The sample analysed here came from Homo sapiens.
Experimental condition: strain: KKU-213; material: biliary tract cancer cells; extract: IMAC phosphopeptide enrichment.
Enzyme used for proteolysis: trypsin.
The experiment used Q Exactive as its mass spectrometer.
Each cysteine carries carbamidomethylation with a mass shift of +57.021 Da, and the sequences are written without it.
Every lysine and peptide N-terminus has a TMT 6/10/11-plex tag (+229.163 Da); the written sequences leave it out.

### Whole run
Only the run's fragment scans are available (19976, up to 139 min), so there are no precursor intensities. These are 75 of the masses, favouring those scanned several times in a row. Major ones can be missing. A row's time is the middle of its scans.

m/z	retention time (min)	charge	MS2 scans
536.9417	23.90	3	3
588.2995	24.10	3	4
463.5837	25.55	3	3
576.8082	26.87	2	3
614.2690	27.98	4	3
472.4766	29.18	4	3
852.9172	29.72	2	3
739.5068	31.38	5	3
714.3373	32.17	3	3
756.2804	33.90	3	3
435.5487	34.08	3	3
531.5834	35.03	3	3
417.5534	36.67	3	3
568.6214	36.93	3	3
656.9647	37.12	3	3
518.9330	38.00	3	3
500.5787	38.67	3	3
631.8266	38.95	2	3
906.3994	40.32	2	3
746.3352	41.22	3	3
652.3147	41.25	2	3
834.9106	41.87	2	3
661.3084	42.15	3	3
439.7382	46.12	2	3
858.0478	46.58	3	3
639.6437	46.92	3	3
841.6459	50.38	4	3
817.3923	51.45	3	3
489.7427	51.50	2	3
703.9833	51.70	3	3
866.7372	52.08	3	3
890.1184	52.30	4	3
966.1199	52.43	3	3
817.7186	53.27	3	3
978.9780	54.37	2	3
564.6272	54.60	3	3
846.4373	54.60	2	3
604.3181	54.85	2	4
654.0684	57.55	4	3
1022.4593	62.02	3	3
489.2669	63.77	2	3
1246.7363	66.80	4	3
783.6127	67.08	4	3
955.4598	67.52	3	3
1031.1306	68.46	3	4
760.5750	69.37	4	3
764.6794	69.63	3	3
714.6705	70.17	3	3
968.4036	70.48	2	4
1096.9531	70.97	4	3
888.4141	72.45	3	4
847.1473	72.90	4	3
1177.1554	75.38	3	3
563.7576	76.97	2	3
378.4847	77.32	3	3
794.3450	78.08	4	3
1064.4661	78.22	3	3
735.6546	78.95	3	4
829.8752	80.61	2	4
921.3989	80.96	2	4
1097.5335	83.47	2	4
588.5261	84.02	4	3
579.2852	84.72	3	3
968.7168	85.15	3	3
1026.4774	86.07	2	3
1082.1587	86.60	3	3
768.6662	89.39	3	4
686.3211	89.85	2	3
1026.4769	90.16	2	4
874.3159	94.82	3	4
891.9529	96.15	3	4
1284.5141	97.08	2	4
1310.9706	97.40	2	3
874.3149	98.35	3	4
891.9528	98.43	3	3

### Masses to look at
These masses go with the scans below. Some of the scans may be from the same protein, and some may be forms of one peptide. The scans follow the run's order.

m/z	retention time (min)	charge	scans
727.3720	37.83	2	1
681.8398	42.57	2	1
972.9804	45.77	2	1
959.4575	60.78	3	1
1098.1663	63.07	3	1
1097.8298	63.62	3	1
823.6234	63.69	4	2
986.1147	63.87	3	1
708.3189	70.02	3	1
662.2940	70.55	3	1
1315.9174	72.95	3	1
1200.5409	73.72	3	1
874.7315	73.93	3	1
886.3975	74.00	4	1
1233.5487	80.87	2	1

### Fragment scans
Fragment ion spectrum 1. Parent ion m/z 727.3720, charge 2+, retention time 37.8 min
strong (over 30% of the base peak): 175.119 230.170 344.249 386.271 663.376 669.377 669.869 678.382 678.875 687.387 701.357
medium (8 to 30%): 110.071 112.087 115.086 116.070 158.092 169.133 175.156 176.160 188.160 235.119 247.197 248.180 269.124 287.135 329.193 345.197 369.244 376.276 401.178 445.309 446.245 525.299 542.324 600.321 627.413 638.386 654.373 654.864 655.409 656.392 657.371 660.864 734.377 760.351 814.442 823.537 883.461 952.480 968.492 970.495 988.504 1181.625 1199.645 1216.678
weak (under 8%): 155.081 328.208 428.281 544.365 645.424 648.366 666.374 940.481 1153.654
Top hit: RSS(+79.97)LPVSNER (95%)
Fragment annotation: 112.087 immonium R-NH3; 158.092 y1-NH3; 175.119 y1; 230.170 intact tag; 287.135 y2-NH3; 386.271 b1; 401.178 y3-NH3; 445.309 a2; 542.324 b3-H3PO4; 655.409 b4-H3PO4; 678.382 prec-H3PO4^2; 701.357 y6; 814.442 y7; 883.461 y8-H3PO4; 970.495 y9-H3PO4; 1181.625 b9-H3PO4

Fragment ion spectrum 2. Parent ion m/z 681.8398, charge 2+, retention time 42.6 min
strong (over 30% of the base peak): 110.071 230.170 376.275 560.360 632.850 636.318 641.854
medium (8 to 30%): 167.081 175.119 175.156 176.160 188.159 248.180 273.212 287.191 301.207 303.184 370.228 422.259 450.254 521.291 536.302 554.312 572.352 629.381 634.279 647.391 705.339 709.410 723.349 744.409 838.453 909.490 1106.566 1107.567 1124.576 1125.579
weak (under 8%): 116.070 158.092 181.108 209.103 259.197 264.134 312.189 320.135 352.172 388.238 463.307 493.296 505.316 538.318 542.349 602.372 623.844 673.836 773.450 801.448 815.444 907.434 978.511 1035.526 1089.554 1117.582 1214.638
Top hit: GYADS(+79.97)PSK (99%)
Fragment annotation: 230.170 intact tag; 259.197 a1; 287.191 b1; 376.275 y1; 422.259 a2; 450.254 b2; 463.307 y2; 493.296 a3; 521.291 b3; 542.349 y3-H2O; 560.360 y3; 629.381 y4-H3PO4; 632.850 prec-H3PO4^2; 636.318 b4; 705.339 b5-H3PO4; 744.409 y5-H3PO4; 815.444 y6-H3PO4; 978.511 y7-H3PO4

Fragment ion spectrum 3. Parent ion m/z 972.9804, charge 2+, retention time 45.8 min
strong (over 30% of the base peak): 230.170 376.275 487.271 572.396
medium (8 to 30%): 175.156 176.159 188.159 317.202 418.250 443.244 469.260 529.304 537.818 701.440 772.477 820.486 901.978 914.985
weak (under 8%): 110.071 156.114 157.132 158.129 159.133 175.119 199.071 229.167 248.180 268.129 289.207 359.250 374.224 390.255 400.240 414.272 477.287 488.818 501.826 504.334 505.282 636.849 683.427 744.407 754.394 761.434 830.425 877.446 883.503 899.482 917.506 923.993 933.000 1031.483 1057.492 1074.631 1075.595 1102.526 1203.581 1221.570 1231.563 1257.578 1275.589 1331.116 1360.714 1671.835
Top hit: STS(+79.97)PSTSSEAEPVK (60%) / STSPSTSS(+79.97)EAEPVK (20%) / STSPS(+79.97)TSSEAEPVK (10%) / STSPST(+79.97)SSEAEPVK (5%)
The doubt is over which residue is modified.
Fragment annotation under the best match: 230.170 intact tag; 289.207 a1; 317.202 b1; 359.250 y1-NH3; 376.275 y1; 390.255 a2; 400.240 b2-H2O; 418.250 b2; 487.271 b3-H3PO4; 572.396 y3; 683.427 y4-H2O; 701.440 y4; 772.477 y5; 883.503 y6-H2O; 923.993 prec-H3PO4^2; 1275.589 b11-H3PO4; 1360.714 y11

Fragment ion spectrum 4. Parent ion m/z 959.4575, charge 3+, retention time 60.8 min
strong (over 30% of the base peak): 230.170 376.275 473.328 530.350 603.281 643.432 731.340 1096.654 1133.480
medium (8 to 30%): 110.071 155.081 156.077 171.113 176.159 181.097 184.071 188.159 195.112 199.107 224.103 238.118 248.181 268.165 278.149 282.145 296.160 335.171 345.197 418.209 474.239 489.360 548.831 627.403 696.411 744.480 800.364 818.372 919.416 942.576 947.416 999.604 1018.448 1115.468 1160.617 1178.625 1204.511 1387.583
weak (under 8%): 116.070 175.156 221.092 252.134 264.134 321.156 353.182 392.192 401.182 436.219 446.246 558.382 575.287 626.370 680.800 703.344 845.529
Top hit: DEEQSEADAGS(+79.97)GPPTPGPTTLGPK (95%)
Fragment annotation: 155.081 int. GP; 171.113 int. LG; 181.097 int. PT-H2O; 195.112 int. PP; 199.107 int. PT; 230.170 intact tag; 252.134 int. GPP; 268.165 int. LGP; 278.149 int. PPT-H2O; 296.160 int. PPT; 345.197 b1; 353.182 int. GPPT; 376.275 y1; 446.246 a2; 473.328 y2; 474.239 b2; 530.350 y3; 548.831 y9^2; 575.287 a3; 603.281 b3; 643.432 y4; 696.411 y12^2; 703.344 a4; 731.340 b4; 744.480 y5; 800.364 b5-H2O; 818.372 b5; 845.529 y6; 919.416 a6; 942.576 y7; 947.416 b6; 999.604 y8; 1018.448 b7; 1096.654 y9; 1115.468 b8-H2O; 1133.480 b8; 1204.511 b9; 1387.583 b12-H3PO4

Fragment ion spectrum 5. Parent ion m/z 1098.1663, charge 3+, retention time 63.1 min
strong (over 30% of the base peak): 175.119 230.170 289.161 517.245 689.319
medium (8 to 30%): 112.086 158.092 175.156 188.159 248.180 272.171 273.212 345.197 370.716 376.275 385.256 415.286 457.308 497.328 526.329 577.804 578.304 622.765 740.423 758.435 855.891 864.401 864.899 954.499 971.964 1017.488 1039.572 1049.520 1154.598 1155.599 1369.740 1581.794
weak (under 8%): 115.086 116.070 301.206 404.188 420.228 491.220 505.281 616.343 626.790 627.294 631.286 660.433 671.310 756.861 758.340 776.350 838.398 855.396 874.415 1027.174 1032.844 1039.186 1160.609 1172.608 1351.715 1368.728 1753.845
Top hit: ARSVDALDDLTPPS(+79.97)T(+79.97)AESGSRSPTSN(+0.98)GGR isolated at M+1 (80%) / another sequence or form (20%)
Fragment annotation: 112.086 immonium R-NH3; 158.092 y1-NH3; 175.119 y1; 230.170 intact tag; 273.212 a1; 289.161 y3; 301.206 b1; 370.716 b5-H2O^2; 404.188 y4; 457.308 b2; 491.220 y5; 526.329 b3-H2O; 577.804 b9-H2O^2; 578.304 b9-H2O^2 iso1; 671.310 y7-H2O; 689.319 y7; 740.423 b5-H2O; 758.340 y8-H2O; 758.435 b5; 776.350 y8; 1039.572 b8-H2O; 1154.598 b9-H2O; 1155.599 b9-H2O iso1; 1172.608 b9; 1368.728 b11-H2O; 1369.740 b11-H2O iso1

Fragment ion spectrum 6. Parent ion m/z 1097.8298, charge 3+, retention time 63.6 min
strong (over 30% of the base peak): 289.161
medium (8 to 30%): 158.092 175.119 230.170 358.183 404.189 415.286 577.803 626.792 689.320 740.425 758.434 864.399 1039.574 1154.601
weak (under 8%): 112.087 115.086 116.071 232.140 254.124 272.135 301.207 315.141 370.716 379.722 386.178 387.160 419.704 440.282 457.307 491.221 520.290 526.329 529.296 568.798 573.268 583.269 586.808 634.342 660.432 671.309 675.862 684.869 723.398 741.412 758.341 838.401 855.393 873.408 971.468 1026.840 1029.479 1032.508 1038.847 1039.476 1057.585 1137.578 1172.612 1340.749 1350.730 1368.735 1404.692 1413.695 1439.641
Top hit: ARSVDALDDLT(+79.97)PPS(+79.97)TAESGSRSPTSN(+0.98)GGR (90%)
Fragment annotation: 112.087 immonium R-NH3; 158.092 y1-NH3; 175.119 y1; 230.170 intact tag; 232.140 y2; 272.135 y3-NH3; 289.161 y3; 301.207 b1; 370.716 b5-H2O^2; 379.722 b5^2; 386.178 y4-H2O; 387.160 y4-NH3; 404.189 y4; 440.282 b2-NH3; 457.307 b2; 491.221 y5; 520.290 b8-H2O^2; 526.329 b3-H2O; 529.296 b8^2; 573.268 y12-H2O^2; 577.803 b9-H2O^2; 586.808 b9^2; 634.342 b10-H2O^2; 671.309 y7-H2O; 684.869 b11-H3PO4^2; 689.320 y7; 740.425 b5-H2O; 741.412 b5-NH3; 758.341 y8-H2O; 758.434 b5; 864.399 y18-H3PO4^2; 1039.574 b8-H2O; 1057.585 b8; 1154.601 b9-H2O; 1172.612 b9; 1368.735 b11-H3PO4

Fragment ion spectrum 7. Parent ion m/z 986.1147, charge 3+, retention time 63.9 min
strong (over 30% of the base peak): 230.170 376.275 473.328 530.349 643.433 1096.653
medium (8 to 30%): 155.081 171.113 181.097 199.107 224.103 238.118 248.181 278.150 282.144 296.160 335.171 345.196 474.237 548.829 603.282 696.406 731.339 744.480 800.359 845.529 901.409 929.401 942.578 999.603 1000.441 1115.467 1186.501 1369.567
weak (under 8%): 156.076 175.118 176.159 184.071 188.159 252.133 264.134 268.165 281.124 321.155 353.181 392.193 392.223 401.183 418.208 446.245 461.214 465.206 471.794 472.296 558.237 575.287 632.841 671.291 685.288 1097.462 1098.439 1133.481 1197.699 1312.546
Against scan 4, this peptide measures about 79.97 Da heavier. Recurring here: scan 4's y4, y5, y6, y7, y8, y9, y9^2 and y12^2.
Top hit: DEEQS(+79.97)EADAGS(+79.97)GPPTPGPTTLGPK (95%)
Fragment annotation: 155.081 int. GP; 171.113 int. LG; 181.097 int. PT-H2O; 199.107 int. PT; 230.170 intact tag; 252.133 int. GPP; 268.165 int. LGP; 278.150 int. PPT-H2O; 296.160 int. PPT; 345.196 b1; 353.181 int. GPPT; 376.275 y1; 446.245 a2; 471.794 y7^2; 472.296 y7^2 iso1; 473.328 y2; 474.237 b2; 530.349 y3; 548.829 y9^2; 575.287 a3; 603.282 b3; 643.433 y4; 696.406 y12^2; 731.339 b4; 744.480 y5; 800.359 b5-H3PO4; 845.529 y6; 929.401 b6-H3PO4; 942.578 y7; 999.603 y8; 1000.441 b7-H3PO4; 1096.653 y9; 1115.467 b8-H3PO4; 1186.501 b9-H3PO4; 1197.699 y10

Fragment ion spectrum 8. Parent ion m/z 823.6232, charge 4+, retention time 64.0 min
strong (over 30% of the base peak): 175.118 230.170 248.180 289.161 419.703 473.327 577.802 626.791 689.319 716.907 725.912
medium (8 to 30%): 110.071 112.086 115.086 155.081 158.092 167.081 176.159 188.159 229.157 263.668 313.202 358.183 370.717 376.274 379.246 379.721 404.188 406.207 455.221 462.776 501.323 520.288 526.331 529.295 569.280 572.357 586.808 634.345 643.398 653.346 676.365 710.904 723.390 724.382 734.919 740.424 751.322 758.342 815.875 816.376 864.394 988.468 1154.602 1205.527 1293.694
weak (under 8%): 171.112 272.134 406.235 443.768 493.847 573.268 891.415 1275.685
Same neutral mass as scan 6, at another charge and at about the same time. A modification may sit on another residue here, which would move the fragments between the two sites. Shared peaks include scan 6's y1, y3, y4 and y7.
Top hit: ARS(+79.97)VDALDDLT(+79.97)PPSTAESGSRSPTSN(+0.98)GGR (90%)
Fragment annotation: 112.086 immonium R-NH3; 158.092 y1-NH3; 175.118 y1; 229.157 b2^2; 230.170 intact tag; 263.668 b3-H3PO4^2; 272.134 y3-NH3; 289.161 y3; 313.202 b4-H3PO4^2; 370.717 b5-H3PO4^2; 404.188 y4; 406.235 b6-H3PO4^2; 419.703 b5^2; 455.221 b6^2; 462.776 b7-H3PO4^2; 520.288 b8-H3PO4^2; 526.331 b3-H3PO4; 569.280 b8^2; 573.268 y12-H2O^2; 577.802 b9-H3PO4^2; 626.791 b9^2; 634.345 b10-H3PO4^2; 689.319 y7; 740.424 b5-H3PO4; 758.342 y8-H2O; 815.875 y17-H2O^2; 816.376 y17-H2O^2 iso1; 864.394 y18-H2O^2; 1154.602 b9-H3PO4

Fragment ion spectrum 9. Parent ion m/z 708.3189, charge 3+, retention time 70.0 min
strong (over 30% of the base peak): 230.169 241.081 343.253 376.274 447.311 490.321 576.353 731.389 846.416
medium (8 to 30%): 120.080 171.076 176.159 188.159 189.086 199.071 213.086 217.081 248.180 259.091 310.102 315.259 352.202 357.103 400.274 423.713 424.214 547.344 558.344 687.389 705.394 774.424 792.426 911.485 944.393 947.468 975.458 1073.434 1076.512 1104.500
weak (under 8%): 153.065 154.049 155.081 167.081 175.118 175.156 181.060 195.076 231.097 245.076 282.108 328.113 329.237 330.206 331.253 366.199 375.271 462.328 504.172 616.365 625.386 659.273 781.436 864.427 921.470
Top hit: LFGS(+79.97)DDEEESEEAK (99%)
Fragment annotation: 120.080 immonium F; 189.086 int. ES-CO; 199.071 int. ES-H2O; 217.081 int. ES; 230.169 intact tag; 231.097 int. EE-CO; 241.081 int. EE-H2O; 245.076 int. DE; 259.091 int. EE; 315.259 a1; 343.253 b1; 376.274 y1; 447.311 y2; 462.328 a2; 490.321 b2; 547.344 b3; 558.344 y3-H2O; 576.353 y3; 616.365 b4-H3PO4; 687.389 y4-H2O; 705.394 y4; 731.389 b5-H3PO4; 792.426 y5; 846.416 b6-H3PO4; 921.470 y6; 944.393 b6; 975.458 b7-H3PO4; 1073.434 b7; 1104.500 b8-H3PO4

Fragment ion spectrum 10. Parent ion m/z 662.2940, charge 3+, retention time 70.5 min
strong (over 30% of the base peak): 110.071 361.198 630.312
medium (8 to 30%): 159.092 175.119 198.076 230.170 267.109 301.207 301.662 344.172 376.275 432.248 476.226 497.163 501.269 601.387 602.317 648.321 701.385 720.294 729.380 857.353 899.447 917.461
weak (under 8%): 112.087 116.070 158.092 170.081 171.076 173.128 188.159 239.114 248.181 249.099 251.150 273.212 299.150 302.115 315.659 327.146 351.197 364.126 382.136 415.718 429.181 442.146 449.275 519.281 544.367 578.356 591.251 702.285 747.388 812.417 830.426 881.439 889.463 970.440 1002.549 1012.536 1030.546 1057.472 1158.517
Top hit: AMS(+79.97)EVTSLHEDDWR (90%) / AMSEVT(+79.97)SLHEDDWR (5%)
The doubt is over which residue is modified.
Fragment annotation under the best match: 110.071 immonium H; 112.087 immonium R-NH3; 158.092 y1-NH3; 159.092 immonium W; 175.119 y1; 230.170 intact tag; 239.114 int. HE-CO; 249.099 int. HE-H2O; 251.150 int. LH; 267.109 int. HE; 273.212 a1; 301.207 b1; 302.115 int. DW; 344.172 y2-NH3; 361.198 y2; 364.126 int. HED-H2O; 382.136 int. HED; 429.181 y6^2; 432.248 b2; 476.226 y3; 497.163 int. S(+79.97)EVT; 501.269 b3-H3PO4; 591.251 y4; 630.312 b4-H3PO4; 702.285 y5-H2O; 720.294 y5; 729.380 b5-H3PO4; 830.426 b6-H3PO4; 857.353 y6; 917.461 b7-H3PO4; 970.440 y7; 1030.546 b8-H3PO4; 1057.472 y8; 1158.517 y9

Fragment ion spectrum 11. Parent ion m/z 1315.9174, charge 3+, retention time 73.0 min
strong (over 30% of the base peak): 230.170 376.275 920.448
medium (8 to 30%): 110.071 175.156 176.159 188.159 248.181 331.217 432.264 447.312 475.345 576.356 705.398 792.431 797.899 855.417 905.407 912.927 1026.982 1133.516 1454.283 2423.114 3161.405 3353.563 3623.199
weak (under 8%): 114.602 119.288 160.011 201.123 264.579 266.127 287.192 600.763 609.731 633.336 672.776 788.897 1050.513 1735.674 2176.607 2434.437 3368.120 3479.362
Against scan 9, this peptide measures about 1822.80 Da heavier. The peaks in common include that scan's y1, y2, y3, y4 and y5.
Top hit: TTGSGATDSKDDDDIDLFGS(+79.97)DDEEESEEAK (90%)
Fragment annotation: 230.170 intact tag; 331.217 b1; 376.275 y1; 432.264 b2; 447.312 y2; 576.356 y3; 633.336 b5; 705.398 y4; 788.897 b12-H2O^2; 792.431 y5; 797.899 b12^2; 855.417 b13^2; 912.927 b14^2; 920.448 b8; 1026.982 b16^2; 1050.513 y7

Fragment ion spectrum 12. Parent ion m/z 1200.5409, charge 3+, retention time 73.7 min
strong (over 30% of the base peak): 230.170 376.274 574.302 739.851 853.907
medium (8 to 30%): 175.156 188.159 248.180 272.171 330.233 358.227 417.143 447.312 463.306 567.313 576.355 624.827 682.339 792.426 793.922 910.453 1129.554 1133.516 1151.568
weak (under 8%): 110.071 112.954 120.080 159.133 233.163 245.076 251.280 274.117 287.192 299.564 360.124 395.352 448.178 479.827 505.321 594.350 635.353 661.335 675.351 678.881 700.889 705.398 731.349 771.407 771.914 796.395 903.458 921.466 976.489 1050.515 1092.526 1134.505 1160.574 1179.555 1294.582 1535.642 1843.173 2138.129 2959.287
Relative to scan 11, the neutral mass is about 346.13 Da lighter. Recurring here: that scan's y1, y2, y3, y4, y5 and y7. Shifted by that mass, divided by the ion's charge: scan 11's b12^2 to 624.827 (b8^2 here), b13^2 to 682.339 (b9^2 here), b14^2 to 739.851 (b10^2 here), b16^2 to 853.907 (b12^2 here).
Top hit: GATDSKDDDDIDLFGS(+79.97)DDEEESEEAK (99%)
Fragment annotation: 120.080 immonium F; 230.170 intact tag; 245.076 int. DE; 287.192 b1; 330.233 a2; 358.227 b2; 376.274 y1; 447.312 y2; 567.313 b7^2; 574.302 b4; 576.355 y3; 624.827 b8^2; 661.335 b5; 675.351 int. DSKD; 682.339 b9^2; 705.398 y4; 739.851 b10^2; 792.426 y5; 796.395 b11^2; 853.907 b12^2; 903.458 y6-H2O; 910.453 b13^2; 921.466 y6; 1050.515 y7; 1179.555 y8; 1294.582 y9; 1535.642 y12-H3PO4

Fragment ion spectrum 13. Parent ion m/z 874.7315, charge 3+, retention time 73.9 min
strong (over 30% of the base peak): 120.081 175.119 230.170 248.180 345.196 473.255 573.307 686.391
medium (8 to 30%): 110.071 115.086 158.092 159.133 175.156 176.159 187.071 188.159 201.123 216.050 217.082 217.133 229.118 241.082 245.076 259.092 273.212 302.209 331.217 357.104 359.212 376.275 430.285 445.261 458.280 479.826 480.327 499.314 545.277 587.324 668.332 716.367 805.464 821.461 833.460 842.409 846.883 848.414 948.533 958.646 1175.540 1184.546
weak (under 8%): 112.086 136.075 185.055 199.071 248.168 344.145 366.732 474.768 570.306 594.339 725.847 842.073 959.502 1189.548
Top hit: DIDLFGS(+79.97)DDEEESEEAKR (99%)
Fragment annotation: 112.086 immonium R-NH3; 120.081 immonium F; 158.092 y1-NH3; 175.119 y1; 230.170 intact tag; 302.209 y3^2; 345.196 b1; 366.732 y4^2; 430.285 a2; 458.280 b2; 474.768 y6^2; 573.307 b3; 668.332 y9^2; 686.391 b4; 725.847 y10^2; 805.464 a5; 833.460 b5; 842.073 prec-H3PO4^3; 842.409 prec-H3PO4^3 iso1; 948.533 y6; 959.502 b7-H3PO4; 1175.540 b17-H3PO4^2; 1189.548 b9-H3PO4

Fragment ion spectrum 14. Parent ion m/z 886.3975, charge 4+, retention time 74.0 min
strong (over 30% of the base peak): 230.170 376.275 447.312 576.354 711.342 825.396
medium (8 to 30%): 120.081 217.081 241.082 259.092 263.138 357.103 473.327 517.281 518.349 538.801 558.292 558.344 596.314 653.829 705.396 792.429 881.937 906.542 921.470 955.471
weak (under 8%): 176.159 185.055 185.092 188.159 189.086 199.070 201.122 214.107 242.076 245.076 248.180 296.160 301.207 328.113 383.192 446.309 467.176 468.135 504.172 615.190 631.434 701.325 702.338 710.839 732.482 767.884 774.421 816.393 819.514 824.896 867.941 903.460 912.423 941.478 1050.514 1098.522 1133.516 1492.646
Relative to scan 12, this peptide measures about 57.04 Da lighter. Shared peaks include scan 12's y1, y2, y3, y4, y5, y6 and y7. Moved by the same mass, divided by the ion's charge: that scan's b7^2 to 538.801 (b6^2 here), b8^2 to 596.314 (b7^2 here), b9^2 to 653.829 (b8^2 here), b10^2 to 711.342 (b9^2 here), b11^2 to 767.884 (b10^2 here).
Top hit: ATDSKDDDDIDLFGS(+79.97)DDEEESEEAK (99%)
Fragment annotation: 120.081 immonium F; 189.086 int. TD-CO; 199.070 int. TD-H2O; 217.081 int. TD; 230.170 intact tag; 241.082 int. EE-H2O; 245.076 int. DE; 259.092 int. EE; 301.207 b1; 376.275 y1; 447.312 y2; 517.281 b3; 538.801 b6^2; 558.344 y3-H2O; 576.354 y3; 596.314 b7^2; 653.829 b8^2; 702.338 b9-H2O^2; 705.396 y4; 711.342 b9^2; 767.884 b10^2; 774.421 y5-H2O; 792.429 y5; 816.393 b11-H2O^2; 825.396 b11^2; 881.937 b12^2; 903.460 y6-H2O; 921.470 y6; 955.471 b13^2; 1050.514 y7; 1133.516 b17-H3PO4^2

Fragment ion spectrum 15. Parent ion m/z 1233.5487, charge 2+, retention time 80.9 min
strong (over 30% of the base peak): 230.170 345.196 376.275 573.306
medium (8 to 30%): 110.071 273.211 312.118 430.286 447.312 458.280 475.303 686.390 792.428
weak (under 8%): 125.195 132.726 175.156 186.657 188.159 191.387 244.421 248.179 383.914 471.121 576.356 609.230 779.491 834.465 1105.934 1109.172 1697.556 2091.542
Relative to scan 13, this peptide measures about 156.09 Da lighter. Shared peaks include scan 13's b1, b2, b3 and b4. Moved by the same mass: that scan's y6 to 792.428 (y5 here).
Top hit: DIDLFGS(+79.97)DDEEESEEAK (95%)
Fragment annotation: 230.170 intact tag; 345.196 b1; 376.275 y1; 430.286 a2; 447.312 y2; 458.280 b2; 573.306 b3; 576.356 y3; 686.390 b4; 792.428 y5

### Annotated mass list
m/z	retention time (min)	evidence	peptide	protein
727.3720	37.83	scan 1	RSS(+79.97)LPVSNER	VPS13D
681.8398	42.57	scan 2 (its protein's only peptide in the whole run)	GYADS(+79.97)PSK	CAP1 (rests on one peptide)
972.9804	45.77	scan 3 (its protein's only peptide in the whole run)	STS(+79.97)PSTSSEAEPVK (site uncertain)	CDC42BPA (rests on one peptide)
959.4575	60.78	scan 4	DEEQSEADAGS(+79.97)GPPTPGPTTLGPK	SRCAP
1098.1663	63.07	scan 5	ARSVDALDDLTPPS(+79.97)T(+79.97)AESGSRSPTSN(+0.98)GGR isolated at M+1 (uncertain)	LSR, if the peptide is right
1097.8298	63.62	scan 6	ARSVDALDDLT(+79.97)PPS(+79.97)TAESGSRSPTSN(+0.98)GGR	LSR
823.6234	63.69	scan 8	ARS(+79.97)VDALDDLT(+79.97)PPSTAESGSRSPTSN(+0.98)GGR	LSR
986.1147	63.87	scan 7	DEEQS(+79.97)EADAGS(+79.97)GPPTPGPTTLGPK	SRCAP
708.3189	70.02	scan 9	LFGS(+79.97)DDEEESEEAK	EEF1B2
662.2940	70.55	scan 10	AMS(+79.97)EVTSLHEDDWR (site uncertain)	LSR
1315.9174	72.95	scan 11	TTGSGATDSKDDDDIDLFGS(+79.97)DDEEESEEAK	EEF1B2
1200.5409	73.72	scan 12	GATDSKDDDDIDLFGS(+79.97)DDEEESEEAK	EEF1B2
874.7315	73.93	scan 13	DIDLFGS(+79.97)DDEEESEEAKR	EEF1B2
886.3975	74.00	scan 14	ATDSKDDDDIDLFGS(+79.97)DDEEESEEAK	EEF1B2
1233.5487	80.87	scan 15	DIDLFGS(+79.97)DDEEESEEAK	EEF1B2

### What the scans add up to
- Scans 6, 8 and 10: 2 peptides of Lipolysis-stimulated lipoprotein receptor (LSR, Q86X29). These scans cover residues 430-443 and 491-519 of its 649 residues. Scan 5 may belong here too.
- Scans 9, 11, 12, 13, 14 and 15: 6 peptides of Elongation factor 1-beta (EEF1B2, P24534). These scans cover residues 87-117 of its 225 residues.